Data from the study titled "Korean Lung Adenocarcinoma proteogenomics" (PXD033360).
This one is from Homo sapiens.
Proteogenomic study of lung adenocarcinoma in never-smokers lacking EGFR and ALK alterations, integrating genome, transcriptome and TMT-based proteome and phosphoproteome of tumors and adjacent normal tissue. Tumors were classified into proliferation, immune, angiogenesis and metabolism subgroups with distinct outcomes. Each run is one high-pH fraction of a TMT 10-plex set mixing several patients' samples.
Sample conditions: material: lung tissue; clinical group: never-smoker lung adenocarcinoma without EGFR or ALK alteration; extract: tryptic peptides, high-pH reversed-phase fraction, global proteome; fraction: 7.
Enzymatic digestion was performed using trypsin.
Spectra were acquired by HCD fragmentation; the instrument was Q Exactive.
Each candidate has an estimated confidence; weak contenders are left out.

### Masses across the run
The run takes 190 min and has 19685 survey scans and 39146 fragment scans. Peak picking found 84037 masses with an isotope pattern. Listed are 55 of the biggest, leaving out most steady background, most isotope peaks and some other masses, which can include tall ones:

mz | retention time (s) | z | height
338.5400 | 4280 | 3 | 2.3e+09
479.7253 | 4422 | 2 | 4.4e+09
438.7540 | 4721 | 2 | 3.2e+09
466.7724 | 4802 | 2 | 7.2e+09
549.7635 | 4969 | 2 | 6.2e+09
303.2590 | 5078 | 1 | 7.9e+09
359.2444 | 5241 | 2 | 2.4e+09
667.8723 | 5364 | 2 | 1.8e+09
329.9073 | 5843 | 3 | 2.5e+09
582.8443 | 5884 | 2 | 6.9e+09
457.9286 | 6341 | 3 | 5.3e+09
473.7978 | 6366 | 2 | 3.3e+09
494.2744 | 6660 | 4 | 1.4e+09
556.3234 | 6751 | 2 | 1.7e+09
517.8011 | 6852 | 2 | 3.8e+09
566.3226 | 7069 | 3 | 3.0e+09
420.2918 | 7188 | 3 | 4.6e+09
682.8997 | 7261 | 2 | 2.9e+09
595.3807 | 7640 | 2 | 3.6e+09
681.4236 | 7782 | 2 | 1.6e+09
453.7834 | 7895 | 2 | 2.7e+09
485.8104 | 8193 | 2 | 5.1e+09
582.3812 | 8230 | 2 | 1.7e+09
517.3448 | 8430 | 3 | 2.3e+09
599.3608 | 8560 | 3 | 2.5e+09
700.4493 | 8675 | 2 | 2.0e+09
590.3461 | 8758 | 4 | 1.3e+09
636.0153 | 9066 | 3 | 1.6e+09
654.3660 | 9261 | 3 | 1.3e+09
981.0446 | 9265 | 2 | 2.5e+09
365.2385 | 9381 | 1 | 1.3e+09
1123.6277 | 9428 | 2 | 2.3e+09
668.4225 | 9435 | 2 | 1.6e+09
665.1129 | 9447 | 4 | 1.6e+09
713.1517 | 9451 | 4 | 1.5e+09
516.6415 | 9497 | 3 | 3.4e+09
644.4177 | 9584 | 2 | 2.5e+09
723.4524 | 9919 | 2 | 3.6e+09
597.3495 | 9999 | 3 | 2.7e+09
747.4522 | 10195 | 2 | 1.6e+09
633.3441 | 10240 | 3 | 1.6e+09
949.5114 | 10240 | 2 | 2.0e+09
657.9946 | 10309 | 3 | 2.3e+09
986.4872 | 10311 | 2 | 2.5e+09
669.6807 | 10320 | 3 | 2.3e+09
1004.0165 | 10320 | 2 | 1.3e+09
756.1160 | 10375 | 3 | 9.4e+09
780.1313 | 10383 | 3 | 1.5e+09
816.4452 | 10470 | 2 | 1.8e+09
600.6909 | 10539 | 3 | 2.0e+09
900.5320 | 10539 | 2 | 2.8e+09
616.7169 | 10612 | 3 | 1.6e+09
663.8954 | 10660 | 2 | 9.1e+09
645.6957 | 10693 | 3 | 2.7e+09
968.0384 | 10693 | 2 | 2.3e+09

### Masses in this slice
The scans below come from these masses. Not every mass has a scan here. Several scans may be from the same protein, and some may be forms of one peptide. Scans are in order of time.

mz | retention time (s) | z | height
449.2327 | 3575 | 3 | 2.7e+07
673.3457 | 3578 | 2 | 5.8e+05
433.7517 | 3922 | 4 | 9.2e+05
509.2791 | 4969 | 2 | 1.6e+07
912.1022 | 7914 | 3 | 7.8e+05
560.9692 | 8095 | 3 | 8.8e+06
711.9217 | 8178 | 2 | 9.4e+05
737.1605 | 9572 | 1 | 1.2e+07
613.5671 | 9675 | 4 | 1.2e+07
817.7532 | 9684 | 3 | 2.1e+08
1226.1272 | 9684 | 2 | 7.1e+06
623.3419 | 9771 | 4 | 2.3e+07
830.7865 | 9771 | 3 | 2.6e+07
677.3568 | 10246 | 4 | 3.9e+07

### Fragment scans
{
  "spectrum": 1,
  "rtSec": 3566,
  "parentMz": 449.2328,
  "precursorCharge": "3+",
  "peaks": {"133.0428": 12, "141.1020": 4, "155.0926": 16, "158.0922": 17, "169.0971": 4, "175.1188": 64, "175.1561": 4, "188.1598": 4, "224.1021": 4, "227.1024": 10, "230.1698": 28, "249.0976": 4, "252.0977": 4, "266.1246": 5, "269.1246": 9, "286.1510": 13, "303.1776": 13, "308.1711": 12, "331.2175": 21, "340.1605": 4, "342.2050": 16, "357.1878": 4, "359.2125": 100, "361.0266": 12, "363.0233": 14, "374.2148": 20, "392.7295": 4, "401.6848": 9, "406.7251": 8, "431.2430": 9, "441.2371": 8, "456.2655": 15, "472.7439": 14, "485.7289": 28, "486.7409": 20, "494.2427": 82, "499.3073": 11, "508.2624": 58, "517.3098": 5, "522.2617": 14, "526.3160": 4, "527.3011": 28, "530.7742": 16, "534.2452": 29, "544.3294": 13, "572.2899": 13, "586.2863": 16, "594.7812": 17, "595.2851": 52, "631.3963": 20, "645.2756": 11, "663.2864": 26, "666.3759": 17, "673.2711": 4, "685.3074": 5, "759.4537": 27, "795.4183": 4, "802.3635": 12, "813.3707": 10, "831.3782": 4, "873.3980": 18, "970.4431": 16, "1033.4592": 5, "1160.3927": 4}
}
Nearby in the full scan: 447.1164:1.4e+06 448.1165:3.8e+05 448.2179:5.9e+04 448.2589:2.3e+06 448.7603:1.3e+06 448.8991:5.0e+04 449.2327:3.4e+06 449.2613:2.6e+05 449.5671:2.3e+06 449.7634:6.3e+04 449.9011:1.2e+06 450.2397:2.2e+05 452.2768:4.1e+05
Assignment: [+229.1629]-EPAREC[+57.0215]AQR
Reliability: near certain, 99%
From: Plectin (PLEC, Q15149)
Fragment ions: 175.1188 [y1], 303.1776 [y2], 374.2148 [y3], 534.2452 [y4], 663.2864 [y5], 494.2427 [y8^2+], 359.2125 [b1], 456.2655 [b2], 527.3011 [b3], 342.2050 [b4^2+], 406.7251 [b5^2+], 486.7409 [b6^2+], 522.2617 [b7^2+], 586.2863 [b8^2+], 158.0922 [y1-NH3], 286.1510 [y2-NH3], 357.1878 [y3-NH3], 645.2756 [y5-H2O], 802.3635 [y6-NH3], 401.6848 [y6-NH3^2+], 873.3980 [y7-NH3], 970.4431 [y8-NH3], 485.7289 [y8-NH3^2+], 666.3759 [b4-NH3], 795.4183 [b5-NH3], 331.2175 [a1], 499.3073 [a3], 141.1020 [int PA-CO], 169.0971 [int PA], 685.3074 [int PAREC[+57.0215]A], 133.0428 [C(cam) immonium], 230.1698 [tag ion]

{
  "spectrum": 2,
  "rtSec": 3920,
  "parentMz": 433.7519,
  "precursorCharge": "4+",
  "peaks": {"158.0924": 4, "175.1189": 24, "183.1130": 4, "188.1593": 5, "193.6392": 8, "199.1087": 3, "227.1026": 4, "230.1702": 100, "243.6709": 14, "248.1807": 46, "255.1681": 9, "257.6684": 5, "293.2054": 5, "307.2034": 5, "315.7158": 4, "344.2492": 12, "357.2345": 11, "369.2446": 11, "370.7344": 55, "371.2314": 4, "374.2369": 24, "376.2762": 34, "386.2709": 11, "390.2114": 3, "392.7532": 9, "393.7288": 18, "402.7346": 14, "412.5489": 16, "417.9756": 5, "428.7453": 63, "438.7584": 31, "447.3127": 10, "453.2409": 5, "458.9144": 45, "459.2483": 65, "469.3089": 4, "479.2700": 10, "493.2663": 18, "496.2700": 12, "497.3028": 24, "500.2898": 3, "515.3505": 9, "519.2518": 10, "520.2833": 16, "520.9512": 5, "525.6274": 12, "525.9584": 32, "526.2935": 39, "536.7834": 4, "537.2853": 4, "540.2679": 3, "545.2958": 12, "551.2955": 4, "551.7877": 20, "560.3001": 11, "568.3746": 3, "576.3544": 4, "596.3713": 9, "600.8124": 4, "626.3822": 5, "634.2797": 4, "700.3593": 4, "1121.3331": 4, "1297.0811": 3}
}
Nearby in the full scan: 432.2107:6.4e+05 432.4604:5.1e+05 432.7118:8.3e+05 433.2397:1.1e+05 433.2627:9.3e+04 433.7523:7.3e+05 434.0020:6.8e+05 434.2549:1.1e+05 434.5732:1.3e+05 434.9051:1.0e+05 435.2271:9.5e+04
Assignment: [+229.1629]-RQVQDESQRK[+229.1629]
Reliability: near certain, 99%
From: Plectin (PLEC, Q15149)
Fragment ions: 376.2762 [y1], 374.2369 [y4^2+], 438.7584 [y5^2+], 496.2700 [y6^2+], 560.3001 [y7^2+], 386.2709 [b1], 193.6392 [b1^2+], 257.6684 [b2^2+], 307.2034 [b3^2+], 371.2314 [b4^2+], 428.7453 [b5^2+], 493.2663 [b6^2+], 536.7834 [b7^2+], 600.8124 [b8^2+], 515.3505 [y2-NH3], 551.2955 [y7-H2O^2+], 551.7877 [y7-NH3^2+], 497.3028 [b2-NH3], 596.3713 [b3-NH3], 230.1702 [tag ion], 537.2853 [b7^2+ 13C]

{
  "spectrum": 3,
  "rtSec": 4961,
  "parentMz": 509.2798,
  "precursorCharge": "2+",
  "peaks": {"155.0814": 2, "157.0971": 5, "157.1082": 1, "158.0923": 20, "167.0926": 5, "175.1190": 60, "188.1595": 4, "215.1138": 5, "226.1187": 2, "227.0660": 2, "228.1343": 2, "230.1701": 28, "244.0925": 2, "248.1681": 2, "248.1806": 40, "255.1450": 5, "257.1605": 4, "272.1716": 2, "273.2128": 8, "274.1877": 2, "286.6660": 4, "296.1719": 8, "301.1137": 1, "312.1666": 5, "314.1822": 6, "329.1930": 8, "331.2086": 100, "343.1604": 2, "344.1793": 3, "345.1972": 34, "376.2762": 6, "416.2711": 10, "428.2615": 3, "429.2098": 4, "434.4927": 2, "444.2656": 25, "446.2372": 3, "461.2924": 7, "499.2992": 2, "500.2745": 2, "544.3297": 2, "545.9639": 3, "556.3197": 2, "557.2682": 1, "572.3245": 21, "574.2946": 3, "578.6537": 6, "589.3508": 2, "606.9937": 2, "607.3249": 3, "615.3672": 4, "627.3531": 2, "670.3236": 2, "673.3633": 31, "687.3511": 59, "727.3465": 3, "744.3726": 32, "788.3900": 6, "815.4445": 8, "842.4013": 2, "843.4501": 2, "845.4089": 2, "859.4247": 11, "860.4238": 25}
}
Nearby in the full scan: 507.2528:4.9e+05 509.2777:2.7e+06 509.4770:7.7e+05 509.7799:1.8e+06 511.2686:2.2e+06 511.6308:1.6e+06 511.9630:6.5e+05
Assignment: [+229.1629]-DVQDGVR
Reliability: near certain, 99%
From: Plectin (PLEC, Q15149)
Fragment ions: 175.1190 [y1], 274.1877 [y2], 331.2086 [y3], 446.2372 [y4], 574.2946 [y5], 673.3633 [y6], 345.1972 [b1], 444.2656 [b2], 572.3245 [b3], 687.3511 [b4], 744.3726 [b5], 157.1082 [y1-H2O], 158.0923 [y1-NH3], 257.1605 [y2-NH3], 314.1822 [y3-NH3], 429.2098 [y4-NH3], 557.2682 [y5-NH3], 670.3236 [b4-NH3], 727.3465 [b5-NH3], 416.2711 [a2], 544.3297 [a3], 500.2745 [p-H2O^2+], 157.0971 [int GV], 228.1343 [int VQ], 244.0925 [int QD], 301.1137 [int QDG], 343.1604 [int VQD], 230.1701 [tag ion]

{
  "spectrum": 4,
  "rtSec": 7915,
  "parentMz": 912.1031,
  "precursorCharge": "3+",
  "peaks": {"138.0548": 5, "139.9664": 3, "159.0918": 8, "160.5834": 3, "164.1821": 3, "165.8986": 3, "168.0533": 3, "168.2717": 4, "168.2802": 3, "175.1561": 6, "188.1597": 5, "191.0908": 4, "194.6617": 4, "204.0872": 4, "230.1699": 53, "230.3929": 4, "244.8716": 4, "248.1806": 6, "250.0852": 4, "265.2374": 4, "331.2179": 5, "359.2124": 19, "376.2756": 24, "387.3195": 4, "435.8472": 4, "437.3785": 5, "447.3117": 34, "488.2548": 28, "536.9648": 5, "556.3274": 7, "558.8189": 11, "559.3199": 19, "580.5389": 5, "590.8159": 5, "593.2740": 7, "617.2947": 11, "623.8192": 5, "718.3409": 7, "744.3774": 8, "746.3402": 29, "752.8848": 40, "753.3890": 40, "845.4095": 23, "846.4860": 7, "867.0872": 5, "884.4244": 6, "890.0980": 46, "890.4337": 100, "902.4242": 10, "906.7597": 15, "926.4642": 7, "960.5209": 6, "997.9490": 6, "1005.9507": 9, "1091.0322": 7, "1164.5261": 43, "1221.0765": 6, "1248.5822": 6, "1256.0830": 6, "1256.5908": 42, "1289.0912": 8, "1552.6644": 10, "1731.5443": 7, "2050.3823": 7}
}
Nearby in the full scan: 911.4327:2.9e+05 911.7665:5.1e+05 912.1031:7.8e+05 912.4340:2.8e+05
Assignment: [+229.1629]-EEEEVGFDWSDRNTNM[+15.9949]TAK[+229.1629] at M+2
Reliability: near certain, 98%
From: Plectin (PLEC, Q15149)
Fragment ions: 376.2756 [y1], 447.3117 [y2], 590.8159 [y8^2+], 359.2124 [b1], 488.2548 [b2], 617.2947 [b3], 746.3402 [b4], 845.4095 [b5], 902.4242 [b6], 1164.5261 [b8], 1552.6644 [b11], 846.4860 [y6-CH4SO], 558.8189 [y8-CH4SO^2+], 884.4244 [b6-H2O], 331.2179 [a1], 718.3409 [a4], 890.0980 [p-CH4SO^3+], 159.0918 [W immonium], 230.1699 [tag ion], 559.3199 [y8-CH4SO^2+ 13C], 890.4337 [p-CH4SO^3+ 13C]

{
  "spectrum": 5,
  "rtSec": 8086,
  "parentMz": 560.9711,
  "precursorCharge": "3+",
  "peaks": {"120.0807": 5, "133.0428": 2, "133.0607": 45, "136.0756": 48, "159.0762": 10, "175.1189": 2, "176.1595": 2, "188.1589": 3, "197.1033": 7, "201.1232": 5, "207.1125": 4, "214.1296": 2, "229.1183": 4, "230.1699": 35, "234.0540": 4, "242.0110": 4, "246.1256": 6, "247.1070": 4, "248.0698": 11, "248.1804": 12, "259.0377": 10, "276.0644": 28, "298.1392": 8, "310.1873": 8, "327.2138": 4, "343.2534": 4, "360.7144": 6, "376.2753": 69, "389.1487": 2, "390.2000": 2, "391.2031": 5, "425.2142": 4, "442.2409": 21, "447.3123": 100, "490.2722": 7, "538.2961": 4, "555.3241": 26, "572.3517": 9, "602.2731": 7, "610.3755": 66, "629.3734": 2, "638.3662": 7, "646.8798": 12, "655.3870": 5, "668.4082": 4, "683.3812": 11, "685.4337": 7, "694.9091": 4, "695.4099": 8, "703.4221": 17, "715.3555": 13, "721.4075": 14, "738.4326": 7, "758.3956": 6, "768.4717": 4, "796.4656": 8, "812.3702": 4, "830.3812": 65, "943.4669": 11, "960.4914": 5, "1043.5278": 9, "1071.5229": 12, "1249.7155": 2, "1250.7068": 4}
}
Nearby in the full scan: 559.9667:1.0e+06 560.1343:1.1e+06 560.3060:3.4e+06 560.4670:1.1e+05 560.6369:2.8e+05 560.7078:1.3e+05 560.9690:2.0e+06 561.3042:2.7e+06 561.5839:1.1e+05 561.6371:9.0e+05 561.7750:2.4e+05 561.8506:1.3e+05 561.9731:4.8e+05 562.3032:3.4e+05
Assignment: DC[+57.0215]LGRLDLQYAK[+229.1629]
Reliability: near certain, 99%
From: Plectin (PLEC, Q15149)
Fragment ions: 376.2753 [y1], 447.3123 [y2], 610.3755 [y3], 738.4326 [y4], 646.8798 [y9^2+], 703.4221 [y10^2+], 276.0644 [b2], 389.1487 [b3], 602.2731 [b5], 715.3555 [b6], 830.3812 [b7], 943.4669 [b8], 1071.5229 [b9], 721.4075 [y4-NH3], 638.3662 [y9-NH3^2+], 694.9091 [y10-NH3^2+], 812.3702 [b7-H2O], 248.0698 [a2], 1043.5278 [a9], 201.1232 [int LD-CO], 214.1296 [int GR], 229.1183 [int LD], 327.2138 [int LGR], 442.2409 [int GRLD], 133.0428 [C(cam) immonium], 136.0756 [Y immonium], 230.1699 [tag ion]

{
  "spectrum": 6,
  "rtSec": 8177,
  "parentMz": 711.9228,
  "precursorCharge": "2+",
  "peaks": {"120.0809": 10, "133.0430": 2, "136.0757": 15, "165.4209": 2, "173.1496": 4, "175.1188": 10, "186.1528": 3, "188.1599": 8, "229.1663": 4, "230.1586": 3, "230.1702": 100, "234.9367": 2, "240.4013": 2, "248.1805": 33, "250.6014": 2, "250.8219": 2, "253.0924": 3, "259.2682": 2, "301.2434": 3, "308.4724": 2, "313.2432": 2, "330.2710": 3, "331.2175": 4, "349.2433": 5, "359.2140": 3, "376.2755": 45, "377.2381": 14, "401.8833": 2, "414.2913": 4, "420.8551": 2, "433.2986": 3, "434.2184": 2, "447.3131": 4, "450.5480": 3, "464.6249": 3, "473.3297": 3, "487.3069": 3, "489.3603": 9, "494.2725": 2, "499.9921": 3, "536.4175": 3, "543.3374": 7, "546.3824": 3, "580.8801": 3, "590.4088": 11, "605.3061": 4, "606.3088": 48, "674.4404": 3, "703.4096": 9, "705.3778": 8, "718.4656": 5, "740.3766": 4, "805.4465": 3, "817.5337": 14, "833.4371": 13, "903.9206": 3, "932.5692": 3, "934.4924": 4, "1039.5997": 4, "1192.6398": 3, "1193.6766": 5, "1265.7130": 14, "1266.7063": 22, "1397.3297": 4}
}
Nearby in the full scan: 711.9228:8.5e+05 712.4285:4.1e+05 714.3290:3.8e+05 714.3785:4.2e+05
Assignment: [+229.1629]-FNDVQTLK[+229.1629]
Reliability: near certain, 99%
From: Plectin (PLEC, Q15149)
Fragment ions: 376.2755 [y1], 489.3603 [y2], 590.4088 [y3], 718.4656 [y4], 817.5337 [y5], 932.5692 [y6], 377.2381 [b1], 606.3088 [b3], 705.3778 [b4], 833.4371 [b5], 934.4924 [b6], 349.2433 [a1], 805.4465 [a5], 703.4096 [p-NH3^2+], 120.0809 [F immonium], 230.1702 [tag ion]

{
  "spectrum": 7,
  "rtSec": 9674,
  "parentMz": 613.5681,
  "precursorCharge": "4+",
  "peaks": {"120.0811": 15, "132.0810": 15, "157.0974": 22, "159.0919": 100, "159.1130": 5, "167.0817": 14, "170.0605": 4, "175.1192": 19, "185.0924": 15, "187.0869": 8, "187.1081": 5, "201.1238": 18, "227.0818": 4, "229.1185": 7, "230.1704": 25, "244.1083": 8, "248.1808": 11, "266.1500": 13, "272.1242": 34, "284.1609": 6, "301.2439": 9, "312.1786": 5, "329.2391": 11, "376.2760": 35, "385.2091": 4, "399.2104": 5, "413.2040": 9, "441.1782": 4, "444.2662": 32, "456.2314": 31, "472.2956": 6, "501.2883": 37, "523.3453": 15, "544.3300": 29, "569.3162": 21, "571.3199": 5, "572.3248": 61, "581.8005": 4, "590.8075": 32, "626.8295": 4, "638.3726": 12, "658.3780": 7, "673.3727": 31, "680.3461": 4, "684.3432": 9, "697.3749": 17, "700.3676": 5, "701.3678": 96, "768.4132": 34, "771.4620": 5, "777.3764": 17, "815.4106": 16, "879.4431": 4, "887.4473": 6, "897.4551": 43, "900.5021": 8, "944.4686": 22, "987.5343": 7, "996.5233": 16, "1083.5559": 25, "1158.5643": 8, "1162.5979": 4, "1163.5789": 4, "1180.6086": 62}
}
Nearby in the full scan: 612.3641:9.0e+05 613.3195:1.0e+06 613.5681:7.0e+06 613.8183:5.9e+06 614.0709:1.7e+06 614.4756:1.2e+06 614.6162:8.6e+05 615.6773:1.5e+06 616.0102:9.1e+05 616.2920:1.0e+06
Assignment: [+229.1629]-VDGAEWGVDLPSVEAQLGSHR
Reliability: near certain, 99%
From: Plectin (PLEC, Q15149)
Fragment ions: 175.1192 [y1], 312.1786 [y2], 399.2104 [y3], 456.2314 [y4], 569.3162 [y5], 697.3749 [y6], 768.4132 [y7], 897.4551 [y8], 996.5233 [y9], 1083.5559 [y10], 1180.6086 [y11], 590.8075 [y11^2+], 329.2391 [b1], 444.2662 [b2], 501.2883 [b3], 572.3248 [b4], 701.3678 [b5], 887.4473 [b6], 944.4686 [b7], 1158.5643 [b9], 680.3461 [y6-NH3], 879.4431 [y8-H2O], 1162.5979 [y11-H2O], 1163.5789 [y11-NH3], 581.8005 [y11-H2O^2+], 301.2439 [a1], 544.3300 [a4], 673.3727 [a5], 157.0974 [int GV], 159.1130 [int SV-CO], 167.0817 [int PS-H2O], 185.0924 [int PS], 187.1081 [int SV], 201.1238 [int DL-CO], 229.1185 [int DL], 244.1083 [int WG], 266.1500 [int PSV-H2O], 272.1242 [int GVD], 284.1609 [int PSV], 385.2091 [int GVDL], 413.2040 [int DLPS], 159.0919 [W immonium], 230.1704 [tag ion]

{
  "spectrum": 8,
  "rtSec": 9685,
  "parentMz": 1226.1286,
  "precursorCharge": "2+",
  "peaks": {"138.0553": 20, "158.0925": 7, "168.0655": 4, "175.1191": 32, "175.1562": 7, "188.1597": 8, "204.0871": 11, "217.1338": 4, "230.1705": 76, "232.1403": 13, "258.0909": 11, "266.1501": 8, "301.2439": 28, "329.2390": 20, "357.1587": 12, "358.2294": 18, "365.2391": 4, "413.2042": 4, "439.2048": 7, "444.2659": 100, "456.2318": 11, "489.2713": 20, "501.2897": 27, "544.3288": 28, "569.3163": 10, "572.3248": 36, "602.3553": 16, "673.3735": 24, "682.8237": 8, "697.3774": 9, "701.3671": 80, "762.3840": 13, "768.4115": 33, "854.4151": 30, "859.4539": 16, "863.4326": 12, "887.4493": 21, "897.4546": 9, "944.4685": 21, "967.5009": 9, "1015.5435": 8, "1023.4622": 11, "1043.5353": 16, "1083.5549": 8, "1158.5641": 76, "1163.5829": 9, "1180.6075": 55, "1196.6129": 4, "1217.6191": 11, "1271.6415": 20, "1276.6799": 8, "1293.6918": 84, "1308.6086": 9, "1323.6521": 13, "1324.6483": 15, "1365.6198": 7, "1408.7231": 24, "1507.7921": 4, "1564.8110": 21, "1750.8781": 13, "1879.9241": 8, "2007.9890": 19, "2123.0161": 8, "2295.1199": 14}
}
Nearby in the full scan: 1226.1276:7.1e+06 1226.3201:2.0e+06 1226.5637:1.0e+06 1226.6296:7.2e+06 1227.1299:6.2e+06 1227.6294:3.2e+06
Same neutral mass as scan 7, in a different charge state and at about the same time. Recurring here: that scan's y1, y4, y5, y6, y7, y8, y10 and y11.
Assignment: [+229.1629]-VDGAEWGVDLPSVEAQLGSHR
Reliability: near certain, 99%
From: Plectin (PLEC, Q15149)
Fragment ions: 175.1191 [y1], 456.2318 [y4], 569.3163 [y5], 697.3774 [y6], 768.4115 [y7], 897.4546 [y8], 1083.5549 [y10], 1180.6075 [y11], 1293.6918 [y12], 1408.7231 [y13], 1507.7921 [y14], 1564.8110 [y15], 1750.8781 [y16], 1879.9241 [y17], 2007.9890 [y19], 2123.0161 [y20], 329.2390 [b1], 444.2659 [b2], 501.2897 [b3], 572.3248 [b4], 701.3671 [b5], 887.4493 [b6], 944.4685 [b7], 1043.5353 [b8], 1158.5641 [b9], 1271.6415 [b10], 158.0925 [y1-NH3], 439.2048 [y4-NH3], 1163.5829 [y11-NH3], 301.2439 [a1], 544.3288 [a4], 673.3735 [a5], 859.4539 [a6], 1015.5435 [a8], 1217.6191 [p-NH3^2+], 413.2042 [int DLPS], 230.1705 [tag ion]

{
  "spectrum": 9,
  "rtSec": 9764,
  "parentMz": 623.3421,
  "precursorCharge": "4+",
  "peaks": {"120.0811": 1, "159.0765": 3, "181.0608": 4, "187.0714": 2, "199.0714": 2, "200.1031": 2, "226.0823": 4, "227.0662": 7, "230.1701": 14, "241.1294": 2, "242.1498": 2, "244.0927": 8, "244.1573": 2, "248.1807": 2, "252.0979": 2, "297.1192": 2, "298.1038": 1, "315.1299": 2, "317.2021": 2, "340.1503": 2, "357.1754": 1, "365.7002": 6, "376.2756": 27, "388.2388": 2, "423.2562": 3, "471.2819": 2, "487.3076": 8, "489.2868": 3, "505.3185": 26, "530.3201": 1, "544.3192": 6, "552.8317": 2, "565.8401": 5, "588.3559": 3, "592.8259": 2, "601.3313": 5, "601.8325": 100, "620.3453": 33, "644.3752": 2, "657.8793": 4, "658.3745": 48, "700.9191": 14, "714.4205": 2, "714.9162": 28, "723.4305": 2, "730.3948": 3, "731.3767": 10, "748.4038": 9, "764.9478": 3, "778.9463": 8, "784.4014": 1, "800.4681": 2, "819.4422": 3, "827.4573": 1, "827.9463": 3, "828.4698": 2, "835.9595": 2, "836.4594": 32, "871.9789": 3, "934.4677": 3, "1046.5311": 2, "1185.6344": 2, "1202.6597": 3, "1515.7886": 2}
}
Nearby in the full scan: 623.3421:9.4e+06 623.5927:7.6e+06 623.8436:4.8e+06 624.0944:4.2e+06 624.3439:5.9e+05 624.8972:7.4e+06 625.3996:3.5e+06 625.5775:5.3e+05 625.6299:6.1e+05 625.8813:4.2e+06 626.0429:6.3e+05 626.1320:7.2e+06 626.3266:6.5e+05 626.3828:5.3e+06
Assignment: [+229.1629]-SATVTRLEDLLQDAQDEK[+229.1629]
Reliability: near certain, 99%
From: Plectin (PLEC, Q15149)
Fragment ions: 376.2756 [y1], 505.3185 [y2], 620.3453 [y3], 748.4038 [y4], 819.4422 [y5], 934.4677 [y6], 317.2021 [b1], 388.2388 [b2], 489.2868 [b3], 588.3559 [b4], 423.2562 [b6^2+], 544.3192 [b8^2+], 1202.6597 [b9], 601.8325 [b9^2+], 658.3745 [b10^2+], 714.9162 [b11^2+], 778.9463 [b12^2+], 836.4594 [b13^2+], 871.9789 [b14^2+], 487.3076 [y2-H2O], 244.1573 [y2-H2O^2+], 730.3948 [y4-H2O], 731.3767 [y4-NH3], 365.7002 [y4-H2O^2+], 828.4698 [b6-NH3], 1185.6344 [b9-NH3], 592.8259 [b9-H2O^2+], 827.4573 [b13-H2O^2+], 827.9463 [b13-NH3^2+], 159.0765 [int DA-CO], 187.0714 [int DA], 200.1031 [int AQ], 242.1498 [int LQ], 244.0927 [int QD], 315.1299 [int QDA], 357.1754 [int LQD], 230.1701 [tag ion]

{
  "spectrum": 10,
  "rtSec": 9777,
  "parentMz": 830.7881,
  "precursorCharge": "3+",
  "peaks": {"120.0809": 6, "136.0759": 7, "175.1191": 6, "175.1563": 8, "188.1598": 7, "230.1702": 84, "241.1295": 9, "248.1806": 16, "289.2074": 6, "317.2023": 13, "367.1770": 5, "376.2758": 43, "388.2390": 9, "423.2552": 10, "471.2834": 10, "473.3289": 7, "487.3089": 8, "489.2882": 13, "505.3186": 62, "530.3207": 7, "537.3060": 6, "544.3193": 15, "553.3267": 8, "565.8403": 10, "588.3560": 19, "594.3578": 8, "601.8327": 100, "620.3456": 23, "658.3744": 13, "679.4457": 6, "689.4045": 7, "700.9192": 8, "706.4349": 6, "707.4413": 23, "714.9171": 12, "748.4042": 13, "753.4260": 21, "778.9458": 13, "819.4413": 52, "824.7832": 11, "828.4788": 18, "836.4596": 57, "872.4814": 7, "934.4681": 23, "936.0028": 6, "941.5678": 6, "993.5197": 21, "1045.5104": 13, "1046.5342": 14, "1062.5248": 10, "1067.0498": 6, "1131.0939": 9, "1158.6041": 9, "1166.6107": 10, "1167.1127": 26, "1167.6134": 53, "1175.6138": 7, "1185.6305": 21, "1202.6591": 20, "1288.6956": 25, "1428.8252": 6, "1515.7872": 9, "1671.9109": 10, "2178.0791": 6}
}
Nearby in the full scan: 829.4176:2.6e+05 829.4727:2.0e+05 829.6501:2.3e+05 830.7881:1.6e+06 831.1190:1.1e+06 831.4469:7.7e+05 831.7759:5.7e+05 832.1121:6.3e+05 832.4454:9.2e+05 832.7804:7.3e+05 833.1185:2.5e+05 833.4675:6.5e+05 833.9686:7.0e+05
The same neutral mass as scan 9, at another charge and at about the same time. Shared peaks include that scan's b12^2+, b13^2+, y1, y2, y3, y4, y5 and y6.
Assignment: [+229.1629]-SATVTRLEDLLQDAQDEK[+229.1629]
Reliability: near certain, 99%
From: Plectin (PLEC, Q15149)
Fragment ions: 376.2758 [y1], 505.3186 [y2], 620.3456 [y3], 748.4042 [y4], 819.4413 [y5], 934.4681 [y6], 1062.5248 [y7], 1175.6138 [y8], 1288.6956 [y9], 317.2023 [b1], 388.2390 [b2], 489.2882 [b3], 588.3560 [b4], 689.4045 [b5], 423.2552 [b6^2+], 544.3193 [b8^2+], 1202.6591 [b9], 601.8327 [b9^2+], 658.3744 [b10^2+], 1428.8252 [b11], 714.9171 [b11^2+], 778.9458 [b12^2+], 1671.9109 [b13], 836.4596 [b13^2+], 936.0028 [b15^2+], 993.5197 [b16^2+], 487.3089 [y2-H2O], 828.4788 [b6-NH3], 941.5678 [b7-NH3], 1185.6305 [b9-NH3], 289.2074 [a1], 824.7832 [p-H2O^3+], 230.1702 [tag ion]

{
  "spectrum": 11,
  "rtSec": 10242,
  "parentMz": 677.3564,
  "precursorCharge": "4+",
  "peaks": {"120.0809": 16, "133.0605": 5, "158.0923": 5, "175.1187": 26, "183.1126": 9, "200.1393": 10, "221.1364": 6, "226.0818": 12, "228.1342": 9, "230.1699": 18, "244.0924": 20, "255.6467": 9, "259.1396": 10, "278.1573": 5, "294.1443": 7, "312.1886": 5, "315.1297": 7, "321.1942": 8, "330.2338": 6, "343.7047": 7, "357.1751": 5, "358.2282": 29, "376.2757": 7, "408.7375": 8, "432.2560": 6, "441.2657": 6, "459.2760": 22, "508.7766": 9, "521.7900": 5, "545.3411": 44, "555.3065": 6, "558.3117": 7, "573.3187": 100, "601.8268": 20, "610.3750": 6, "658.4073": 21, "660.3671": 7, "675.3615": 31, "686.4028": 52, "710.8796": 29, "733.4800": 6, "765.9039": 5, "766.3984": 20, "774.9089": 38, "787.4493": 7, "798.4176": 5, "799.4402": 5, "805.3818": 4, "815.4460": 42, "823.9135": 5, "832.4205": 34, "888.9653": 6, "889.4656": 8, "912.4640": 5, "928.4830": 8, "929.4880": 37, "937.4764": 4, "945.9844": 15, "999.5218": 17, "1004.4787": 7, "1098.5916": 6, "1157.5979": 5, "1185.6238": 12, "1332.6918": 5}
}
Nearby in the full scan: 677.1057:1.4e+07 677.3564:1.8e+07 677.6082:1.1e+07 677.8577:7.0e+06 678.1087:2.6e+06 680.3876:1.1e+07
Assignment: [+229.1629]-QTNLENLDQAFSVAERDLGVTR at M+1
Reliability: near certain, 99%
From: Plectin (PLEC, Q15149)
Fragment ions: 175.1187 [y1], 432.2560 [y4], 545.3411 [y5], 660.3671 [y6], 408.7375 [y7^2+], 508.7766 [y9^2+], 558.3117 [y10^2+], 601.8268 [y11^2+], 675.3615 [y12^2+], 710.8796 [y13^2+], 774.9089 [y14^2+], 832.4205 [y15^2+], 888.9653 [y16^2+], 945.9844 [y17^2+], 358.2282 [b1], 459.2760 [b2], 573.3187 [b3], 686.4028 [b4], 815.4460 [b5], 929.4880 [b6], 1157.5979 [b8], 158.0923 [y1-NH3], 259.1396 [y2-NH3], 799.4402 [y7-NH3], 928.4830 [y8-NH3], 999.5218 [y9-NH3], 1098.5916 [y10-NH3], 1185.6238 [y11-NH3], 1332.6918 [y12-NH3], 765.9039 [y14-H2O^2+], 766.3984 [y14-NH3^2+], 823.9135 [y15-NH3^2+], 937.4764 [y17-NH3^2+], 441.2657 [b2-H2O], 555.3065 [b3-H2O], 798.4176 [b5-NH3], 912.4640 [b6-NH3], 330.2338 [a1], 658.4073 [a4], 787.4493 [a5], 200.1393 [int NL-CO], 226.0818 [int EN-H2O], 228.1342 [int NL], 244.0924 [int EN], 315.1297 [int DQA], 357.1751 [int NLE], 120.0809 [F immonium], 230.1699 [tag ion], 889.4656 [y16^2+ 13C]

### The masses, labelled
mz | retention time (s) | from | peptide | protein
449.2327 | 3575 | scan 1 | [+229.1629]-EPAREC[+57.0215]AQR | PLEC
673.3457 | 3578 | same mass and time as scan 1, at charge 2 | [+229.1629]-EPAREC[+57.0215]AQR | PLEC
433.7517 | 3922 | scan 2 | [+229.1629]-RQVQDESQRK[+229.1629] | PLEC
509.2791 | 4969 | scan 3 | [+229.1629]-DVQDGVR | PLEC
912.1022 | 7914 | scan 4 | [+229.1629]-EEEEVGFDWSDRNTNM[+15.9949]TAK[+229.1629] at M+2 | PLEC
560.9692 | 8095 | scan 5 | DC[+57.0215]LGRLDLQYAK[+229.1629] | PLEC
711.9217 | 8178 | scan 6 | [+229.1629]-FNDVQTLK[+229.1629] | PLEC
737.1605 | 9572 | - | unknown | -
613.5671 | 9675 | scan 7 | [+229.1629]-VDGAEWGVDLPSVEAQLGSHR | PLEC
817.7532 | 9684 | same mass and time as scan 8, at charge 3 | [+229.1629]-VDGAEWGVDLPSVEAQLGSHR | PLEC
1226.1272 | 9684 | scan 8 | [+229.1629]-VDGAEWGVDLPSVEAQLGSHR | PLEC
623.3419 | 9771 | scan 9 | [+229.1629]-SATVTRLEDLLQDAQDEK[+229.1629] | PLEC
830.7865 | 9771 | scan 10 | [+229.1629]-SATVTRLEDLLQDAQDEK[+229.1629] | PLEC
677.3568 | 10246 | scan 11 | [+229.1629]-QTNLENLDQAFSVAERDLGVTR at M+1 | PLEC

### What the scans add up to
- Scans 1, 2, 3, 4, 5, 6, 7, 8, 9, 10 and 11: 9 peptides of Plectin (PLEC, Q15149). These scans cover residues 350-371, 404-410, 590-597, 676-696, 729-740, 773-791, 891-908, 1151-1159 and 1638-1647 of its 4684 residues.